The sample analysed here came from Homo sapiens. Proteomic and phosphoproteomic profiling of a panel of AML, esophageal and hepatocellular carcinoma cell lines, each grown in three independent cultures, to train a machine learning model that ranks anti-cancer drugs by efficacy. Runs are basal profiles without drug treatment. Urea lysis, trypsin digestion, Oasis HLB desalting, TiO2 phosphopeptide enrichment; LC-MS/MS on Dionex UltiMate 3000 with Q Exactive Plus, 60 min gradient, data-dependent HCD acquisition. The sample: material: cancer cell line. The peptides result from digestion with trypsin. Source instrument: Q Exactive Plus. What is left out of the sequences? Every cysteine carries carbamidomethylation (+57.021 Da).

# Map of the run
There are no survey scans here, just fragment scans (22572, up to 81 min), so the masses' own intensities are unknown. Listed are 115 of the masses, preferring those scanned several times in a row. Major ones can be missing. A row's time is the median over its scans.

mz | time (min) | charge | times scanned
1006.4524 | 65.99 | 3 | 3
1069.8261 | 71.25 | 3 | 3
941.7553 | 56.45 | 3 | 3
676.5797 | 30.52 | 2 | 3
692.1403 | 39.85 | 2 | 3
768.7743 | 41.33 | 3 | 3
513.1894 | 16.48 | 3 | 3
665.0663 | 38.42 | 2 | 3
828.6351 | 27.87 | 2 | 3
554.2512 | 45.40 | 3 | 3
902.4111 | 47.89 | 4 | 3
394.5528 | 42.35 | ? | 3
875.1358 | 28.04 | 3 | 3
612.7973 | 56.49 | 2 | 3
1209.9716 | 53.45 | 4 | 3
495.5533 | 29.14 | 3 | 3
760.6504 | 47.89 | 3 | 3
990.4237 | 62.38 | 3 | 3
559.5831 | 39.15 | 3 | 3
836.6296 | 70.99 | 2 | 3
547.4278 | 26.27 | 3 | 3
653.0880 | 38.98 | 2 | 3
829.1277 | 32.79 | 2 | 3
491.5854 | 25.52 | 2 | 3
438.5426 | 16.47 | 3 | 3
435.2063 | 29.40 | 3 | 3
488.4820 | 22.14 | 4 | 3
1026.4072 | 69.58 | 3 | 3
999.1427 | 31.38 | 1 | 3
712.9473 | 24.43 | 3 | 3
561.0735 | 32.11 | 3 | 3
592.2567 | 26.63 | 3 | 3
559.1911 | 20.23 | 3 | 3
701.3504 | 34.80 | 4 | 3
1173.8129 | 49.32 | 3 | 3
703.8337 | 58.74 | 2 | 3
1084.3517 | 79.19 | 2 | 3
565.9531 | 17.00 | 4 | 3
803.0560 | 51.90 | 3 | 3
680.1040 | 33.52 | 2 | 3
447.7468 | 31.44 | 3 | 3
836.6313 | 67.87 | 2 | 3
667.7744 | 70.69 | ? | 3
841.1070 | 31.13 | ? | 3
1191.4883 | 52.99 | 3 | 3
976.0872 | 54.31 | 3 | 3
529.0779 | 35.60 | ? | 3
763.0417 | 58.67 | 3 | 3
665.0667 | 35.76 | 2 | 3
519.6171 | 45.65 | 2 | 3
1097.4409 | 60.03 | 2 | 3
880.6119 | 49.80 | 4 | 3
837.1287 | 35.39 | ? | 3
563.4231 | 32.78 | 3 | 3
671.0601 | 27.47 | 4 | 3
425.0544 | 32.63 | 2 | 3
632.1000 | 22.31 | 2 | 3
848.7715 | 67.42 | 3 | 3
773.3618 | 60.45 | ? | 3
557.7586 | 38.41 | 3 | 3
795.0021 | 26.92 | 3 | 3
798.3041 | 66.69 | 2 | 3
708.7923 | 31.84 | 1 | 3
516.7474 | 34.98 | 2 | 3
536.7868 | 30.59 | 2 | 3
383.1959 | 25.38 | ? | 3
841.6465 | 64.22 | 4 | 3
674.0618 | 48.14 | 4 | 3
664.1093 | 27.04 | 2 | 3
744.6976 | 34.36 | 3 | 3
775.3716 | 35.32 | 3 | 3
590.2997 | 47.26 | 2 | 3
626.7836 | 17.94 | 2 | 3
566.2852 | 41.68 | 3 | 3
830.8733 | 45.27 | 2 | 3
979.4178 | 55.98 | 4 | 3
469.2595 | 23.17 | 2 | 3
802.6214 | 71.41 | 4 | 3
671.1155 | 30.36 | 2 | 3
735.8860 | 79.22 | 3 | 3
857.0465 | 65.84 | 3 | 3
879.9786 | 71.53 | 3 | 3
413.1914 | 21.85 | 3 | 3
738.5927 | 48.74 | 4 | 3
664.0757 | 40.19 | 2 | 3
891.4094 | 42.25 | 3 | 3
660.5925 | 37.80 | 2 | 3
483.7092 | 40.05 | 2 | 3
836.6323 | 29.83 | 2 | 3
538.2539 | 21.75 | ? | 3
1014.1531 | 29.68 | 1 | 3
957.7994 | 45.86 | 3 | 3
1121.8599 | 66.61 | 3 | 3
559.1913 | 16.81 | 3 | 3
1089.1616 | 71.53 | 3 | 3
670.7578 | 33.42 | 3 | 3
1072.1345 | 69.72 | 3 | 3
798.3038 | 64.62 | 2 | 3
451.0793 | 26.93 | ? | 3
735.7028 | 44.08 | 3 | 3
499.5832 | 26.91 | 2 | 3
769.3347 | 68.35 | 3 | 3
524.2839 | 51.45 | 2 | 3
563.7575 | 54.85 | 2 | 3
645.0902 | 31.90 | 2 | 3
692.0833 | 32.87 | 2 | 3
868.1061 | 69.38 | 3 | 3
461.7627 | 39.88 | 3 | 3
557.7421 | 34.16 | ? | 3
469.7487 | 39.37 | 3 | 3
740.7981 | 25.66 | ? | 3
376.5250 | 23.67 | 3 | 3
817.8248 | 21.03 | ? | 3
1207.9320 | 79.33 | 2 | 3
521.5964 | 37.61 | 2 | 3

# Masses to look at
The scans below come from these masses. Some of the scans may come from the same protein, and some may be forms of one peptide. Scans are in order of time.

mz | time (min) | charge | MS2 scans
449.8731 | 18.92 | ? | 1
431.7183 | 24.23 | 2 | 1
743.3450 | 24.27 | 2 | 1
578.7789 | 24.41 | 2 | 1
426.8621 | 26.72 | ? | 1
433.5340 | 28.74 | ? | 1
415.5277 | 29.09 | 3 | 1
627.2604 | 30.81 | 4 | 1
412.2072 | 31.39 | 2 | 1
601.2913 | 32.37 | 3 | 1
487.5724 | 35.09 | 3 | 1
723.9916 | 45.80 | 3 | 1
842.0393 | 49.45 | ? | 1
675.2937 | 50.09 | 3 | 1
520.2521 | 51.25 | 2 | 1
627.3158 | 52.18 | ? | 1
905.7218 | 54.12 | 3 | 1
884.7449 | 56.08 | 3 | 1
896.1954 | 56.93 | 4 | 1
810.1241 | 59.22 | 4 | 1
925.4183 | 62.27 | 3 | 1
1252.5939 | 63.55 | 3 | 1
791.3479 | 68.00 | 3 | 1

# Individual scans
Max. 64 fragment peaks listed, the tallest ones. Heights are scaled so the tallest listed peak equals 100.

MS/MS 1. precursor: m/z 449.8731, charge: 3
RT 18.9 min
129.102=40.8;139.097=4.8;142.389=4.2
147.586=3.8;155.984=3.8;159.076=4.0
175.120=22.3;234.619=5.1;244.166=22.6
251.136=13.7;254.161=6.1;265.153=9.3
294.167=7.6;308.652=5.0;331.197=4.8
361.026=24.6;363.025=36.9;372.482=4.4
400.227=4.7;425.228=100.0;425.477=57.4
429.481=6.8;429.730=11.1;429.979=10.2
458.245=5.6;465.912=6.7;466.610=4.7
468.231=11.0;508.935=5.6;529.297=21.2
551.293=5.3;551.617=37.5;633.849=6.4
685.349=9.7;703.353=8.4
Top hit: RHSSPSS[+79.9663]PTSPK, probability 65% / RHSSPS[+79.9663]SPTSPK, probability 20% / RHSS[+79.9663]PSSPTSPK, probability 10%
From: Cyclin-dependent kinase 14 (CDK14, O94921)
Ions assigned for the first candidate: y1-H2O 129.102 | b2^2 147.586 | b4^2 234.619 | y2 244.166 | y5^2 265.153 | b2 294.167 | y3 331.197 | b4 468.231 | y5 529.297 | y7-H3PO4 685.349

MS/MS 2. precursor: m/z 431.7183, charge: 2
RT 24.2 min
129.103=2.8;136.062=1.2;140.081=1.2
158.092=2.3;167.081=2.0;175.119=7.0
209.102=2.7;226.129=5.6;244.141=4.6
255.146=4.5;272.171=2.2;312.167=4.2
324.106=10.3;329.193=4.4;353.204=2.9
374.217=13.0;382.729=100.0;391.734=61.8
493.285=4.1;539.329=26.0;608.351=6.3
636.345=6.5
Top hit: S[+79.9663]RPGIPR, probability 60%
From: Unconventional myosin-XVIIIb (MYO18B, Q8IUG5), if the peptide is right
Ions assigned: y1-NH3 158.092 | y1 175.119 | b2-H3PO4 226.129 | y2-NH3 255.146 | y2 272.171 | b2 324.106 | precursor-H3PO4^2 382.729 | b5-H3PO4 493.285 | y5 539.329

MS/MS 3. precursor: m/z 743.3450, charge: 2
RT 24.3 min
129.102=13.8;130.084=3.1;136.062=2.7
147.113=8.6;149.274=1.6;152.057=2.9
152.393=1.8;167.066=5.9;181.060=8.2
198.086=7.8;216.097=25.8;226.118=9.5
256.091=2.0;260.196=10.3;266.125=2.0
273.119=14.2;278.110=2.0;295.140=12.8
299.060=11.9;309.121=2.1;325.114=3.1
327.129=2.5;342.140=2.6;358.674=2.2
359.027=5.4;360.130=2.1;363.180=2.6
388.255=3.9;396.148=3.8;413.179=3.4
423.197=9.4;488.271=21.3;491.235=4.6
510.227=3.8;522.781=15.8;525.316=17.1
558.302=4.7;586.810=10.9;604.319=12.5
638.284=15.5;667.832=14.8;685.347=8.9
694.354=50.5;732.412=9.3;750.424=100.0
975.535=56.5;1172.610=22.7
Top hit: SQGAS[+79.9663]PQPQHQLK, probability 99%
From: Homeobox protein cut-like 1 (CUX1, P39880)
Ions assigned: y1-H2O 129.102 | y1-NH3 130.084 | y1 147.113 | b2-H2O 198.086 | b2 216.097 | internal-PQ 226.118 | b3-NH3 256.091 | y2 260.196 | internal-QH 266.125 | b3 273.119 | b4-NH3 327.129 | internal-PQH 363.180 | y3 388.255 | b5-H3PO4 413.179 | y8^2 488.271 | internal-QPQH 491.235 | b6-H3PO4 510.227 | y9-H3PO4^2 522.781 | y4 525.316 | y10-H3PO4^2 558.302 | y11-H3PO4^2 586.810 | internal-PQHQL 604.319 | b7-H3PO4 638.284 | precursor-H3PO4^2 694.354 | y6 750.424 | y8 975.535 | y11-H3PO4 1172.610

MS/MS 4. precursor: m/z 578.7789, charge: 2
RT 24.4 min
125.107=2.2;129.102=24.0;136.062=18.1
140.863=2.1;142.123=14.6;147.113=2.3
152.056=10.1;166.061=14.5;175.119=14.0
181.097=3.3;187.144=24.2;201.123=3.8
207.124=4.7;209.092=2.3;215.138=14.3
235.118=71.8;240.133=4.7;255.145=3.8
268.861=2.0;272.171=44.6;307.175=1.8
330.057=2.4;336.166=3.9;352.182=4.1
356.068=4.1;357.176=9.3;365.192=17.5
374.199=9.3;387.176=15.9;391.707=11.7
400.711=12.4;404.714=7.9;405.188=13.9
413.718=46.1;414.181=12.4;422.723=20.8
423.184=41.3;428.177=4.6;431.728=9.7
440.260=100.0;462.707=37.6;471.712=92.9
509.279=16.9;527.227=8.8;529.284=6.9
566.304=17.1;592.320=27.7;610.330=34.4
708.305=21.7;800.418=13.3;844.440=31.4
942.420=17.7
Top hit: ITPHTS[+79.9663]PAPR, probability 90% / ITPHT[+79.9663]SPAPR, probability 5%
From: PAN2-PAN3 deadenylation complex subunit PAN3 (PAN3, Q58A45)
Ions assigned for the first candidate: y1 175.119 | a2 187.144 | internal-PH-CO 207.124 | b2 215.138 | internal-PH 235.118 | y2-NH3 255.145 | y2 272.171 | internal-TPH 336.166 | y7-H3PO4^2 374.199 | y7-H2O^2 414.181 | y8-H3PO4^2 422.723 | y7^2 423.184 | y4 440.260 | y8-H2O^2 462.707 | y8^2 471.712 | y5-H3PO4 509.279 | y6-H3PO4 610.330 | y6 708.305 | y8-H3PO4 844.440 | y8 942.420

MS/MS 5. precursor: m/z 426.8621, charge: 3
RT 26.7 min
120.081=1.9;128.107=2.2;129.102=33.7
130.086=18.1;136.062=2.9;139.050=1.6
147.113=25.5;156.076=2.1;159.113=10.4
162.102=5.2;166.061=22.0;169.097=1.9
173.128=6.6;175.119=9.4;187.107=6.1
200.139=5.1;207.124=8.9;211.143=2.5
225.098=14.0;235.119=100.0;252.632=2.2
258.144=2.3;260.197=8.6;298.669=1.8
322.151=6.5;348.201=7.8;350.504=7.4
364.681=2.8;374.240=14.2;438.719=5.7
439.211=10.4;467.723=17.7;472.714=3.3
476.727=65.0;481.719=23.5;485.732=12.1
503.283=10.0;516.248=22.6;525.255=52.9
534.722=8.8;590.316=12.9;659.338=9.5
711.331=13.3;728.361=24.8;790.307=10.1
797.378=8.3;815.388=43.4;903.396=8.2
Top hit: LPHS[+79.9663]SSSENIK, probability 40% / LPHSS[+79.9663]SSENIK, probability 40% / LPHSSS[+79.9663]SENIK, probability 15%
From: Protein phosphatase Slingshot homolog 2 (SSH2, Q76I76)
Ions assigned for the first candidate: y1-H2O 129.102 | y1-NH3 130.086 | y1 147.113 | b2 211.143 | b5-H3PO4^2 252.632 | y2 260.197 | b3 348.201 | y3 374.240 | y9-H3PO4^2 485.732 | y4 503.283 | y9^2 534.722 | y5 590.316 | y6-H2O 659.338

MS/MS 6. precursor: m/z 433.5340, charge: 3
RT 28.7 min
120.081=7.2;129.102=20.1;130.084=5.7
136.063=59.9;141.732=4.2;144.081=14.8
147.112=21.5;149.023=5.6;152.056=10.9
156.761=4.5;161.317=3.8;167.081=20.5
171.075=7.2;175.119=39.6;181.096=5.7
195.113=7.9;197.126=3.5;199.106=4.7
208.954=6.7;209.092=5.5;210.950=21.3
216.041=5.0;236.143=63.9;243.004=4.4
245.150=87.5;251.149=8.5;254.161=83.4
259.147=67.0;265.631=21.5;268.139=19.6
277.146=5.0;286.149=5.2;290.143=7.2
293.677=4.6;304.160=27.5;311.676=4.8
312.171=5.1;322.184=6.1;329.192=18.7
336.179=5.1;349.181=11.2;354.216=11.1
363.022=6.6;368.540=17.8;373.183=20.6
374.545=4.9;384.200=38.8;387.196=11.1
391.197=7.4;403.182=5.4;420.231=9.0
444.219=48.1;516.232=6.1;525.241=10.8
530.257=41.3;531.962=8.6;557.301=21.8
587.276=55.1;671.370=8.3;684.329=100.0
Top hit: RPPS[+79.9663]PPGPEER, probability 99%
From: Capping protein-inhibiting regulator of actin dynamics (CRACD, Q6ZU35)
Ions assigned: y1 175.119 | internal-PP 195.113 | b2 254.161 | b5-H3PO4^2 259.147 | y4^2 265.631 | y2-H2O 286.149 | y2 304.160 | y7^2 391.197 | b4-H3PO4 420.231 | y4 530.257 | y5 587.276 | y6 684.329

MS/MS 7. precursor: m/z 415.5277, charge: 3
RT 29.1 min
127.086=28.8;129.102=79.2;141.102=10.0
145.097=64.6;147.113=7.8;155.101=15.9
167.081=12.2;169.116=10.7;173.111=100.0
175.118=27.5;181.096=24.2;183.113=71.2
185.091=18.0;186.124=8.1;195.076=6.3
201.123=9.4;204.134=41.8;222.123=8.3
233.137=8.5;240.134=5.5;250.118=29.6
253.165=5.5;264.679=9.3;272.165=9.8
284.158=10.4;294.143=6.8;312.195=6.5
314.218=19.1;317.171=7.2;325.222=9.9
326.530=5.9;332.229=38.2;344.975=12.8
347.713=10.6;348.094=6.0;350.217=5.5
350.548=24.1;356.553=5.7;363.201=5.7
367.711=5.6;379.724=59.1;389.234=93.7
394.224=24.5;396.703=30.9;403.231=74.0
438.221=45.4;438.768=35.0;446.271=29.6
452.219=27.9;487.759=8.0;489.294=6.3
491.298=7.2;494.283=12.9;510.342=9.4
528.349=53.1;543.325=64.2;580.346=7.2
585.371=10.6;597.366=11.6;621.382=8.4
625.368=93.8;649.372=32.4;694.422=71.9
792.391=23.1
Top hit: ATVT[+79.9663]PS[+79.9663]PVKGK, probability 95%
From: Nuclear ubiquitous casein and cyclin-dependent kinase substrate 1 (NUCKS1, Q9H1E3)
Ions assigned: y1-H2O 129.102 | a2 145.097 | y1 147.113 | y2-H2O 186.124 | y2 204.134 | y5^2 264.679 | y3-H2O 314.218 | internal-PVK 325.222 | y3 332.229 | y7-H3PO4^2 347.713 | y7^2 396.703 | y8-H3PO4^2 438.221 | y9-H3PO4^2 487.759 | y5 528.349 | y6-H3PO4 597.366 | y7-H3PO4 694.422

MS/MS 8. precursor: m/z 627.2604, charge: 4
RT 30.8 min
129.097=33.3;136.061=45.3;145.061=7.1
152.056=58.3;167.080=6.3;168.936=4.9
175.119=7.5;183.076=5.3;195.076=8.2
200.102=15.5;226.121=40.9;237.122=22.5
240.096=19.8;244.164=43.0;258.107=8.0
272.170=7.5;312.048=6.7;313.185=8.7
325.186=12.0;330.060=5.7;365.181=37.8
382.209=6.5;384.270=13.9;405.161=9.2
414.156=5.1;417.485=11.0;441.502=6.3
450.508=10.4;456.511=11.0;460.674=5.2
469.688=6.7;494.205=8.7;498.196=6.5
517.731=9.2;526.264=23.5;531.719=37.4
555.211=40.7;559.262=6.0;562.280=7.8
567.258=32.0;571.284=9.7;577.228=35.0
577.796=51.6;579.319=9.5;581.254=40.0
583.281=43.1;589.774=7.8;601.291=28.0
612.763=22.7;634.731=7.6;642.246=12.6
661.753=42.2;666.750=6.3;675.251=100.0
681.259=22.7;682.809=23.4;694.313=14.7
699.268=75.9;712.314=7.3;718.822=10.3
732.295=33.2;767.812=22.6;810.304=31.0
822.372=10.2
Top hit: QESCS[+79.9663]PHHPQVLAQQGSGSS[+79.9663]PK, probability 80% / QES[+79.9663]CSPHHPQVLAQQGSGSS[+79.9663]PK, probability 15%
From: Zinc finger protein 687 (ZNF687, Q8N1G0)
Ions assigned for the first candidate: internal-GS 145.061 | internal-AQ 200.102 | b2-H2O 240.096 | y2 244.164 | b2 258.107 | y3-H3PO4 313.185 | internal-PQV 325.186 | y8-H3PO4^2 365.181 | y8-H2O^2 405.161 | b11^3 456.511 | y9-NH3^2 469.688 | b12^3 494.205 | y4 498.196 | y5 555.211 | y7-H3PO4 601.291 | b10^2 634.731 | y6 642.246 | b11-H2O^2 675.251 | y7-H2O 681.259 | y7 699.268 | b12-NH3^2 732.295 | b13-NH3^2 767.812 | y8-NH3 810.304

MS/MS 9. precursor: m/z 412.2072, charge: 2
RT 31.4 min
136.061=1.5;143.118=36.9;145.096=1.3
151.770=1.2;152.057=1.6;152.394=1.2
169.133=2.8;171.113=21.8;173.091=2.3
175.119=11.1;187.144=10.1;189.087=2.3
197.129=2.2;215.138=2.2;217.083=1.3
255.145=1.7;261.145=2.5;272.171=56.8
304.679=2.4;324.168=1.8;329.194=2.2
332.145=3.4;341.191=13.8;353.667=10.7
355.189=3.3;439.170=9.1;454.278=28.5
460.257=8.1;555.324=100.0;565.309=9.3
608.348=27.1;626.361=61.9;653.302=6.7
Top hit: VATIS[+79.9663]PR, probability 99%
From: Tau-tubulin kinase 1 (TTBK1, Q5TCY1)
Ions assigned: a2 143.118 | internal-AT-CO 145.096 | b2 171.113 | internal-AT 173.091 | y1 175.119 | internal-TI-CO 187.144 | internal-TI-H2O 197.129 | internal-TI 215.138 | y2-NH3 255.145 | y2 272.171 | y3-H3PO4 341.191 | y6-H2O^2 353.667 | y3 439.170 | y4-H3PO4 454.278 | y5-H3PO4 555.324 | y6-H3PO4 626.361 | y5 653.302

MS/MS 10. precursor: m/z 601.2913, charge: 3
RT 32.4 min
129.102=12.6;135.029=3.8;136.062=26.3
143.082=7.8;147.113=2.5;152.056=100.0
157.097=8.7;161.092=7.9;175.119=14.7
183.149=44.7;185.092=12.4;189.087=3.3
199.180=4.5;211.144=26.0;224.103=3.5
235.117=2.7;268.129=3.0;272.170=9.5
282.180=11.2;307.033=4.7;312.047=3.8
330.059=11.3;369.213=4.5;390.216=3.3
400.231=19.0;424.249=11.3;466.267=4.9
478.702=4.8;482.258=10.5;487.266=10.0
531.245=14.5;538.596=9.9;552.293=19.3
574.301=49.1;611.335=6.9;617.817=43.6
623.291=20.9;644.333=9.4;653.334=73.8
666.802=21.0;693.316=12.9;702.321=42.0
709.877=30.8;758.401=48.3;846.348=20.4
Top hit: STPLASPSPSPGRS[+79.9663]PQR, probability 50% / STPLASPSPS[+79.9663]PGRSPQR, probability 50%
From: Protein ELYS (AHCTF1, Q8WYP5)
Ions assigned for the first candidate: internal-SP-CO 157.097 | a2 161.092 | y1 175.119 | internal-PL-CO 183.149 | internal-SP 185.092 | b2 189.087 | internal-PL 211.144 | b3-H2O 268.129 | internal-PLA 282.180 | internal-PLAS 369.213 | y7-H3PO4^2 390.216 | y3 400.231 | internal-PLASP 466.267 | y9-H3PO4^2 482.258 | y9^2 531.245 | y15^3 538.596 | y11-H3PO4^2 574.301 | y12-H3PO4^2 617.817 | y11^2 623.291 | y13-H3PO4^2 653.334 | y12^2 666.802 | b14-NH3^2 693.316 | y13^2 702.321 | y14-H3PO4^2 709.877 | y15-H3PO4^2 758.401

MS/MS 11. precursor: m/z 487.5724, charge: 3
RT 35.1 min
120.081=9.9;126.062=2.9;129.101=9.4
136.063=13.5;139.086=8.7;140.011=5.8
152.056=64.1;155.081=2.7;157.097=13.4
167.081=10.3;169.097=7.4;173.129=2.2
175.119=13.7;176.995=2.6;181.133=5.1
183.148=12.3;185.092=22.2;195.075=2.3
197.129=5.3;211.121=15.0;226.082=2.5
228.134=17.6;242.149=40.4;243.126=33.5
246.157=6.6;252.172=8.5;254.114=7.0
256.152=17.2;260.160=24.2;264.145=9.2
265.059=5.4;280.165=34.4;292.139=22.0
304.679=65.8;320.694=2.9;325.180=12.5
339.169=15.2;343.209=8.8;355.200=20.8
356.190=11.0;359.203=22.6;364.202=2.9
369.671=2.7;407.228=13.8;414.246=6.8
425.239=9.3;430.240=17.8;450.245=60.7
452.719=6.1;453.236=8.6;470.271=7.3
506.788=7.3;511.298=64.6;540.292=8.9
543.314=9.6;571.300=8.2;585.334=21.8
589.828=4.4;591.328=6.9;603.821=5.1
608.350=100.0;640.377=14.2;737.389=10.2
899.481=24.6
Top hit: SPS[+79.9663]PLPGHPPAPAR, probability 75% / S[+79.9663]PSPLPGHPPAPAR, probability 25%
From: Microtubule-associated serine/threonine-protein kinase 3 (MAST3, O60307)
Ions assigned for the first candidate: internal-PG 155.081 | a2 157.097 | b2-H2O 167.081 | internal-PA 169.097 | y1 175.119 | b2 185.092 | y2 246.157 | b3-H3PO4 254.114 | y5^2 256.152 | internal-PS[+79.9663] 265.059 | internal-PGH 292.139 | y6^2 304.679 | y3 343.209 | y4 414.246 | y9^2 450.245 | y10^2 506.788 | y5 511.298 | y12-H3PO4^2 589.828 | y6-NH3 591.328 | y6 608.350 | y9 899.481

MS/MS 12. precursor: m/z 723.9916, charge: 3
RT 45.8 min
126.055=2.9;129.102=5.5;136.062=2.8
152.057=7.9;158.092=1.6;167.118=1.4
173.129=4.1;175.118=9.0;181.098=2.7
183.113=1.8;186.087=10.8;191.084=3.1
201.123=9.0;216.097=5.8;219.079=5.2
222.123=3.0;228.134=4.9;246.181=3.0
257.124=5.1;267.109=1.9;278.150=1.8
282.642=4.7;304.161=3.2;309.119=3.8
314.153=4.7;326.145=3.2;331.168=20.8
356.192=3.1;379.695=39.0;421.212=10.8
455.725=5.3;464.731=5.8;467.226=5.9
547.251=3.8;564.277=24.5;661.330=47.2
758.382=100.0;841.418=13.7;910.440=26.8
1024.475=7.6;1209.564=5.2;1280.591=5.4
Top hit: LSMSQGAVANANST[+79.9663]PPPYER, probability 95%
From: RNA-binding protein 14 (RBM14, Q96PK6)
Ions assigned: y1-NH3 158.092 | a2 173.129 | y1 175.118 | b2-H2O 183.113 | internal-QG 186.087 | internal-SM-CO 191.084 | b2 201.123 | internal-SQ 216.097 | internal-SM 219.079 | internal-GAV 228.134 | internal-QGA 257.124 | y4^2 282.642 | y2 304.161 | b3-H2O 314.153 | y5^2 331.168 | internal-QGAV 356.192 | y6^2 379.695 | y7-H3PO4^2 421.212 | y8-H3PO4^2 464.731 | y3 467.226 | b5 547.251 | y4 564.277 | y5 661.330 | y6 758.382 | y7-H3PO4 841.418

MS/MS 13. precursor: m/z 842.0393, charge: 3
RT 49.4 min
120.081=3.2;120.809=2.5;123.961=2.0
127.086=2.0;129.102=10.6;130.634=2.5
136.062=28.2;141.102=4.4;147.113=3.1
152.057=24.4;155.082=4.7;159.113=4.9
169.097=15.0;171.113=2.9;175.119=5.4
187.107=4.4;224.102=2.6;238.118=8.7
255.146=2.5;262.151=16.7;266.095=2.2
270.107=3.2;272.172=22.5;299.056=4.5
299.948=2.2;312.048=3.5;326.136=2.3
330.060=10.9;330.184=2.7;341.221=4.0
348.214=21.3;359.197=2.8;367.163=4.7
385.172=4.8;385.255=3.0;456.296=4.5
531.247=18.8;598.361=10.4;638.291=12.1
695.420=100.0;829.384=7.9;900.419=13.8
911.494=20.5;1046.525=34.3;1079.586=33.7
Top hit: ASETLSGTGSEEDT[+79.9663]PASEPAAALPR, probability 35% / ASETLS[+79.9663]GTGSEEDTPASEPAAALPR, probability 15% / AS[+79.9663]ETLSGTGSEEDTPASEPAAALPR, probability 10% / ASETLSGTGS[+79.9663]EEDTPASEPAAALPR, probability 10%
From: Tau-tubulin kinase 1 (TTBK1, Q5TCY1), if the peptide is right
Ions assigned for the first candidate: internal-PA-CO 141.102 | internal-PA 169.097 | y1 175.119 | y2-NH3 255.146 | b3-H2O 270.107 | y2 272.172 | y7^2 348.214 | internal-PASE 385.172 | y3 385.255 | y4 456.296 | y6 598.361 | y7 695.420 | y9 911.494 | y11 1079.586

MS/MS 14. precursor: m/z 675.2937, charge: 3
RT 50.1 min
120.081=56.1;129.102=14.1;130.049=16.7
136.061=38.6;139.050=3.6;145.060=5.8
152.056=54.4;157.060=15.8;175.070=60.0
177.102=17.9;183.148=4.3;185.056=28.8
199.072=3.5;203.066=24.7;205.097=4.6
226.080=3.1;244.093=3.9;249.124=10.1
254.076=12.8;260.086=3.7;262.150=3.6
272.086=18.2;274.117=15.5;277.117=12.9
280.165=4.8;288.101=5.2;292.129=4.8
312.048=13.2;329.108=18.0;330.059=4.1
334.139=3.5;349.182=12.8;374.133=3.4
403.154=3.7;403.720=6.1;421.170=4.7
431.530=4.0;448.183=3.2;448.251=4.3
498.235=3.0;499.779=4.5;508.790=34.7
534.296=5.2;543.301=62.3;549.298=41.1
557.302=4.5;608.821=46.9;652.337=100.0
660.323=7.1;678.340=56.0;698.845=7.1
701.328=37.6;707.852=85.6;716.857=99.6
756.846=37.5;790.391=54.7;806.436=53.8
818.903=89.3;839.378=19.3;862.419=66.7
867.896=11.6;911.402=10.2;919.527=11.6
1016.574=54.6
Top hit: DSSGFESMS[+79.9663]PIKETVSSR, probability 99%
From: Cell division cycle-associated protein 2 (CDCA2, Q69YH5)
Ions assigned: immonium F 120.081 | internal-SG 145.060 | a2 175.070 | internal-GF-CO 177.102 | b2-H2O 185.056 | b2 203.066 | internal-GF 205.097 | internal-FE-CO 249.124 | y2 262.150 | b3-H2O 272.086 | internal-SGF-H2O 274.117 | internal-FE 277.117 | internal-SGF 292.129 | b4-H2O 329.108 | internal-GFE 334.139 | y3 349.182 | y7^2 403.720 | internal-SGFE 421.170 | y4 448.251 | y9-H2O^2 499.779 | y9^2 508.790 | y10-H3PO4^2 543.301 | y5 549.298 | y11-H3PO4^2 608.821 | y12-H3PO4^2 652.337 | y6-H2O 660.323 | y6 678.340 | y12^2 701.328 | y13-H3PO4^2 716.857 | y13-H2O^2 756.846 | y14-H3PO4^2 790.391 | y7 806.436 | y15-H3PO4^2 818.903 | y14^2 839.378 | y16-H3PO4^2 862.419 | y15^2 867.896 | y16^2 911.402 | y8 919.527 | y9 1016.574

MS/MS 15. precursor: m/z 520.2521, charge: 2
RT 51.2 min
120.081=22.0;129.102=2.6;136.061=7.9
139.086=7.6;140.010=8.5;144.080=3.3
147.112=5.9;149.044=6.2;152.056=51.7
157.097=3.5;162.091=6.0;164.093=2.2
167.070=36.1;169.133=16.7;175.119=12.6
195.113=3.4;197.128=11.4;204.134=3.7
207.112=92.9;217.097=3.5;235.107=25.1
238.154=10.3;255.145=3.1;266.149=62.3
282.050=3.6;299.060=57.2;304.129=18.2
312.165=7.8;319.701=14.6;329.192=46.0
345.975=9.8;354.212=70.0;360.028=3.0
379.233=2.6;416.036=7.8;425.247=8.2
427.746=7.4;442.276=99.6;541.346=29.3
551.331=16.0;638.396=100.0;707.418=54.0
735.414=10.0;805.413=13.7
Top hit: SFS[+79.9663]PVLGPR, probability 99%
From: Palmitoyltransferase ZDHHC8 (ZDHHC8, Q9ULC8)
Ions assigned: immonium F 120.081 | internal-PV-CO 169.133 | y1 175.119 | internal-PV 197.128 | a2 207.112 | b2-H2O 217.097 | b2 235.107 | y2-NH3 255.145 | b3-H3PO4 304.129 | y3-NH3 312.165 | y6^2 319.701 | y3 329.192 | y7-H3PO4^2 354.212 | y4-NH3 425.247 | y8-H3PO4^2 427.746 | y4 442.276 | y5 541.346 | y6 638.396 | y7-H3PO4 707.418

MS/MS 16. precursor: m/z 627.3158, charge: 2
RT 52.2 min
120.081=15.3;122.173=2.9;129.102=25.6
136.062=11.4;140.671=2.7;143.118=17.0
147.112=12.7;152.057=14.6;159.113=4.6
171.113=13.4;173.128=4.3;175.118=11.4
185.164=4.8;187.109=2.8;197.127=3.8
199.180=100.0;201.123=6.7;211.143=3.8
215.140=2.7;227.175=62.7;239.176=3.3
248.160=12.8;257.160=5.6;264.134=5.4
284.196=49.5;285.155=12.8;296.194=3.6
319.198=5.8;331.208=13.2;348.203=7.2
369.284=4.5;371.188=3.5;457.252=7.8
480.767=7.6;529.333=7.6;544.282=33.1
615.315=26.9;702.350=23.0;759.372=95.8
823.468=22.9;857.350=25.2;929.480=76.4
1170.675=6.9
Top hit: LLGLGSASGS[+79.9663]VGR, probability 85% / LLGLGSAS[+79.9663]GSVGR, probability 15%
From: Multiple myeloma tumor-associated protein 2 (MMTAG2, Q9BU76)
Ions assigned for the first candidate: internal-LG-CO 143.118 | internal-LG 171.113 | y1 175.118 | a2 199.180 | b2 227.175 | b3 284.196 | y3 331.208 | y5-H3PO4 457.252 | y6-H3PO4 544.282 | y7-H3PO4 615.315 | y8-H3PO4 702.350 | y9-H3PO4 759.372 | y9 857.350 | y11-H3PO4 929.480

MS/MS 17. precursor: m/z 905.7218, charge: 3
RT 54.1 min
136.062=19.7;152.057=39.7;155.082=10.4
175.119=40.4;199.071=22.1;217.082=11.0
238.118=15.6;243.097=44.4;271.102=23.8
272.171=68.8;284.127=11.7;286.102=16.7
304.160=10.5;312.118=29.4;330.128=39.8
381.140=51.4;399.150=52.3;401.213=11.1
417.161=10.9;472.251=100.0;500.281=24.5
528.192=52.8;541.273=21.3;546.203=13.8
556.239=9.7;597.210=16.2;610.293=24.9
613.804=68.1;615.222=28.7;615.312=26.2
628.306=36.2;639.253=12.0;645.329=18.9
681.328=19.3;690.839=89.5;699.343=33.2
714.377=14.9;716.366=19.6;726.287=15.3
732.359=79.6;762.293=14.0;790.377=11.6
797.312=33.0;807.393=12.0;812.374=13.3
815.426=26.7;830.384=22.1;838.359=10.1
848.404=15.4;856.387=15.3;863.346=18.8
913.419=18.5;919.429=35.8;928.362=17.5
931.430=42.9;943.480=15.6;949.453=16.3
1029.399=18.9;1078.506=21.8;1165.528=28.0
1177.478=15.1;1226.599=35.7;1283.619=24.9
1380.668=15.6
Top hit: S[+79.9663]NSIDGSNVTVT[+79.9663]PGPGEQTVDVEPR, probability 45% / SNS[+79.9663]IDGSNVTVT[+79.9663]PGPGEQTVDVEPR, probability 30% / SNSIDGS[+79.9663]NVTVT[+79.9663]PGPGEQTVDVEPR, probability 15%
From: Transcriptional-regulating factor 1 (TRERF1, Q96PN7)
Ions assigned for the first candidate: internal-PG 155.082 | y1 175.119 | b3-H3PO4 271.102 | y2 272.171 | y3 401.213 | y4 500.281 | b6-H3PO4 556.239 | y11^2 613.804 | y5 615.312 | y13^2 690.839 | y6 714.377 | y14-H3PO4^2 732.359 | y7 815.426 | y8 943.480 | y22-NH3^2 1165.528 | y11 1226.599 | y12 1283.619 | y13 1380.668

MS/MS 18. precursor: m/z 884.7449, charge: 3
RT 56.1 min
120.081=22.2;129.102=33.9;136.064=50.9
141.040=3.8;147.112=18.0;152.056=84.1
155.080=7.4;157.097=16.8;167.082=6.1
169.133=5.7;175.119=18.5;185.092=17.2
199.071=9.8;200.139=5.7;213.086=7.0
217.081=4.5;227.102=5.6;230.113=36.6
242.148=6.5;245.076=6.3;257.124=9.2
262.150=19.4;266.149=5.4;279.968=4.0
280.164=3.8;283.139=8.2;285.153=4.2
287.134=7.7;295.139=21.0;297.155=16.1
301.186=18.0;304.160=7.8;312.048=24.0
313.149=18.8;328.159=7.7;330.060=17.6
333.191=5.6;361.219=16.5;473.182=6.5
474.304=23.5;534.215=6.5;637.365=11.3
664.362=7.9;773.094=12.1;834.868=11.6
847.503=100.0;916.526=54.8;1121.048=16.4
Top hit: PSQCSEFIQQSSMKS[+79.9663]PLYLVSR, probability 90%
From: Protein ELYS (AHCTF1, Q8WYP5)
Ions assigned: immonium F 120.081 | a2 157.097 | b2-H2O 167.082 | y1 175.119 | b2 185.092 | internal-SE-H2O 199.071 | internal-SE 217.081 | internal-IQ 242.148 | internal-QQ 257.124 | y2 262.150 | a3 285.153 | b3-H2O 295.139 | b3 313.149 | y3 361.219 | b4 473.182 | y4 474.304 | y5 637.365 | y7 847.503 | y8-H3PO4 916.526

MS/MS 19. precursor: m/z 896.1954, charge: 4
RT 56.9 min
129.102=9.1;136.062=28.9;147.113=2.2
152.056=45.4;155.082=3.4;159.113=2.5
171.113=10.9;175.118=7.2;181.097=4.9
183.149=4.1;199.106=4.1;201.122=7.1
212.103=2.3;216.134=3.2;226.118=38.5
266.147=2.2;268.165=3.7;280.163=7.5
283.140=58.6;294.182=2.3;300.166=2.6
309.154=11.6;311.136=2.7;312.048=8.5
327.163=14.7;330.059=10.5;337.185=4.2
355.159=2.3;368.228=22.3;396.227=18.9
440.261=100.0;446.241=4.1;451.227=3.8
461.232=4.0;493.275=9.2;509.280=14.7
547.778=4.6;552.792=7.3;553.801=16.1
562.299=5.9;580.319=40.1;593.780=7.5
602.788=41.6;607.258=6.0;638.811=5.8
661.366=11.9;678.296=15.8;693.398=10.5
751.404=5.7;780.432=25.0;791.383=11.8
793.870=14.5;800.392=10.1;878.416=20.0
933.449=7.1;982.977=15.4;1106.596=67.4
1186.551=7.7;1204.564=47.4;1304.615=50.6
Top hit: VSGEEELHTGPPAPQGPLSVPQGLPTQSLAS[+79.9663]PPAR, probability 90%
From: Serine/threonine-protein phosphatase 6 regulatory subunit 1 (PPP6R1, Q9UPN7)
Ions assigned: internal-GP 155.082 | a2 159.113 | internal-GL 171.113 | y1 175.118 | internal-PT-H2O 181.097 | internal-PT 199.106 | internal-LS 201.122 | a3 216.134 | b3-H2O 226.118 | internal-PPA 266.147 | internal-GPL 268.165 | internal-PQG 283.140 | internal-PTQ-H2O 309.154 | internal-PTQ 327.163 | b4-H2O 355.159 | y4 440.261 | internal-PAPQG 451.227 | internal-PQGPL 493.275 | y5-H3PO4 509.280 | y11-H3PO4^2 553.801 | y6-H3PO4 580.319 | y11-H2O^2 593.780 | y11^2 602.788 | y5 607.258 | y6 678.296 | y7-H3PO4 693.398 | y15-H3PO4^2 751.404 | y8-H3PO4 780.432 | y7 791.383 | b16^2 793.870 | y15^2 800.392 | y8 878.416 | b19-H2O^2 933.449 | b20-H2O^2 982.977 | y11-H3PO4 1106.596 | y11-H2O 1186.551 | y11 1204.564 | b13 1304.615

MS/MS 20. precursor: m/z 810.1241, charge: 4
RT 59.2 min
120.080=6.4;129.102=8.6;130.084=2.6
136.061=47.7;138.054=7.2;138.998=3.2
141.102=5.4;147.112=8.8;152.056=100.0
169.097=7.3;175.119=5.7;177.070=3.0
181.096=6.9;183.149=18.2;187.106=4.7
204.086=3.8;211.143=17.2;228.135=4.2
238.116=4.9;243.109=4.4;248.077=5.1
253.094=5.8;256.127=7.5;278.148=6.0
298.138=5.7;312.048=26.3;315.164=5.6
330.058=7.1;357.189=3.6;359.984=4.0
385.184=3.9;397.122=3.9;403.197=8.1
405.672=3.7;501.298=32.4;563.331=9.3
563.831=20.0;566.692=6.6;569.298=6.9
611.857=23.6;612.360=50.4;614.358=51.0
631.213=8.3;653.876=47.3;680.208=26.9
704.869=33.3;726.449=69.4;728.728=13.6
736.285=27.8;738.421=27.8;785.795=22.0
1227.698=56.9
Top hit: HDS[+79.9663]SGSGHS[+79.9663]AFEPLVANGVPASFVPKPGSLK with an M+1 precursor, probability 20% / HDS[+79.9663]SGS[+79.9663]GHSAFEPLVANGVPASFVPKPGSLK with an M+1 precursor, probability 15% / HDSS[+79.9663]GSGHS[+79.9663]AFEPLVANGVPASFVPKPGSLK with an M+1 precursor, probability 15% / HDSSGS[+79.9663]GHS[+79.9663]AFEPLVANGVPASFVPKPGSLK with an M+1 precursor, probability 10%
From: Nuclear envelope pore membrane protein POM 121 (POM121, Q96HA1), if the peptide is right
Ions assigned for the first candidate: immonium F 120.080 | y1-H2O 129.102 | y1-NH3 130.084 | internal-PA-CO 141.102 | y1 147.112 | internal-PA 169.097 | internal-PL-CO 183.149 | internal-PL 211.143 | internal-PAS-H2O 238.116 | internal-ANG 243.109 | b2 253.094 | internal-PAS 256.127 | internal-PASF 403.197 | y5 501.298 | b11-H3PO4^2 566.692 | y6-NH3 612.360 | y12^2 614.358 | b12-H3PO4^2 631.213 | b12^2 680.208 | y7 726.449 | b13^2 728.728 | b14-H3PO4^2 736.285 | y12 1227.698

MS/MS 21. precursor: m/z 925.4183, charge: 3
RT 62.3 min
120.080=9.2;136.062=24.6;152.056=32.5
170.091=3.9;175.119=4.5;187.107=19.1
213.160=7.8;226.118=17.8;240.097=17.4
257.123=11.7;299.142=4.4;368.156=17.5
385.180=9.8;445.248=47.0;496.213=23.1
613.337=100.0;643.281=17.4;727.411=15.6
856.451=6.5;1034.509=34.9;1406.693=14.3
Top hit: [-17.0265]-QQQQFSS[+79.9663]LDDKPQFPGASAEFIDK, probability 55% / [-17.0265]-QQQQFS[+79.9663]SLDDKPQFPGASAEFIDK, probability 30%
From: 2-oxoisovalerate dehydrogenase subunit alpha, mitochondrial (BCKDHA, P12694)
Ions assigned for the first candidate: immonium F 120.080 | internal-PGA 226.118 | b2 240.097 | b3 368.156 | internal-QQQ 385.180 | b4 496.213 | b5 643.281 | y10 1034.509 | y13 1406.693

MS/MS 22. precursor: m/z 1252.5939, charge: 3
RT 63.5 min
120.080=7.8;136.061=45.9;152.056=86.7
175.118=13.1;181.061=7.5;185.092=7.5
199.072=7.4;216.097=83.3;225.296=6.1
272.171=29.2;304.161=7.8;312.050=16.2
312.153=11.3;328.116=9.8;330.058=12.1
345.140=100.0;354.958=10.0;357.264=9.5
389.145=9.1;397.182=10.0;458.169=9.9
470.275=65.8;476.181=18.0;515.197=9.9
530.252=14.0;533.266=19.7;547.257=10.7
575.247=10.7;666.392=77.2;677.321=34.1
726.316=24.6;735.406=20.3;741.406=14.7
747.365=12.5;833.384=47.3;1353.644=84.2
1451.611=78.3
Top hit: SQEMVTGGILGPGNHLLDSPSLTPGEYGDS[+79.9663]PVPTPR, probability 90%
From: Chromodomain-helicase-DNA-binding protein 8 (CHD8, Q9HCK8)
Ions assigned: y1 175.118 | internal-SP 185.092 | b2-NH3 199.072 | b2 216.097 | y2 272.171 | b3-NH3 328.116 | b3 345.140 | internal-QEM 389.145 | b4-H2O 458.169 | y4 470.275 | b4 476.181 | b5 575.247 | y6 666.392 | y13-H3PO4^2 677.321 | y13^2 726.316 | y7-H3PO4 735.406 | y7 833.384 | y13-H3PO4 1353.644 | y13 1451.611

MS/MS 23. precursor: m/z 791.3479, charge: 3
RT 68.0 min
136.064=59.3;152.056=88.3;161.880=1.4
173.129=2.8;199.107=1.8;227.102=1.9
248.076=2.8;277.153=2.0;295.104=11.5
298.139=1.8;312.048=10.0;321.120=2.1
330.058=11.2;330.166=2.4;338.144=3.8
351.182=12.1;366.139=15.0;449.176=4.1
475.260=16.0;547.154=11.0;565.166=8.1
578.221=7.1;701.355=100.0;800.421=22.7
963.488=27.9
Top hit: [-17.0265]-QNS[+79.9663]ATESADSIEIYVPEAQTR, probability 85%
From: Disks large-associated protein 4 (DLGAP4, Q9Y2H0)
Ions assigned: internal-PE-CO 199.107 | internal-PE 227.102 | internal-IY 277.153 | b3-H3PO4 295.104 | internal-PEA 298.139 | internal-SIE 330.166 | y6^2 351.182 | b4-H3PO4 366.139 | y4 475.260 | b5-H2O 547.154 | b5 565.166 | y6 701.355 | y7 800.421 | y8 963.488

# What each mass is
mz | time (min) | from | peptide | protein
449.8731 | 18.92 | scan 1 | RHSSPSS[+79.9663]PTSPK (site uncertain) | CDK14
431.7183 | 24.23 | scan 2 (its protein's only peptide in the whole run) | S[+79.9663]RPGIPR (uncertain) | MYO18B, if the peptide is right (rests on one peptide)
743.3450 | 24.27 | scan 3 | SQGAS[+79.9663]PQPQHQLK | CUX1
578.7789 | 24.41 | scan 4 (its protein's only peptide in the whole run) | ITPHTS[+79.9663]PAPR (site uncertain) | PAN3 (rests on one peptide)
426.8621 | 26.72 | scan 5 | LPHS[+79.9663]SSSENIK (site uncertain) | SSH2
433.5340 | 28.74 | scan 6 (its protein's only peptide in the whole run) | RPPS[+79.9663]PPGPEER | CRACD (rests on one peptide)
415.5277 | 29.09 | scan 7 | ATVT[+79.9663]PS[+79.9663]PVKGK | NUCKS1
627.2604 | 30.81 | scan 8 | QESCS[+79.9663]PHHPQVLAQQGSGSS[+79.9663]PK (site uncertain) | ZNF687
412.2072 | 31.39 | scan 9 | VATIS[+79.9663]PR | TTBK1
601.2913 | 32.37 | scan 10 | STPLASPSPSPGRS[+79.9663]PQR (site uncertain) | AHCTF1
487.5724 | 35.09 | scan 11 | SPS[+79.9663]PLPGHPPAPAR (site uncertain) | MAST3
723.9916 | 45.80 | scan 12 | LSMSQGAVANANST[+79.9663]PPPYER | RBM14
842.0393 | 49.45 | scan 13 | ASETLSGTGSEEDT[+79.9663]PASEPAAALPR (only a guess) | TTBK1, if the peptide is right
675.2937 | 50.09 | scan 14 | DSSGFESMS[+79.9663]PIKETVSSR | CDCA2
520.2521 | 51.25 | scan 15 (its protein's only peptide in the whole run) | SFS[+79.9663]PVLGPR | ZDHHC8 (rests on one peptide)
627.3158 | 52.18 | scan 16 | LLGLGSASGS[+79.9663]VGR (site uncertain) | MMTAG2
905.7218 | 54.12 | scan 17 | S[+79.9663]NSIDGSNVTVT[+79.9663]PGPGEQTVDVEPR (site uncertain) | TRERF1
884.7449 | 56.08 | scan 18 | PSQCSEFIQQSSMKS[+79.9663]PLYLVSR | AHCTF1
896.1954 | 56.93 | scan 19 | VSGEEELHTGPPAPQGPLSVPQGLPTQSLAS[+79.9663]PPAR | PPP6R1
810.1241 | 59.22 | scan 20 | HDS[+79.9663]SGSGHS[+79.9663]AFEPLVANGVPASFVPKPGSLK with an M+1 precursor (only a guess) | POM121, if the peptide is right
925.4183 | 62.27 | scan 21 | [-17.0265]-QQQQFSS[+79.9663]LDDKPQFPGASAEFIDK (site uncertain) | BCKDHA
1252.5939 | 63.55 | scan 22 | SQEMVTGGILGPGNHLLDSPSLTPGEYGDS[+79.9663]PVPTPR | CHD8
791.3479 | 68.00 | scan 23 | [-17.0265]-QNS[+79.9663]ATESADSIEIYVPEAQTR | DLGAP4

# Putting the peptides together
- Scans 10 and 18: 2 peptides of Protein ELYS (AHCTF1, Q8WYP5). These scans cover residues 1128-1149 and 1209-1225 of its 2266 residues.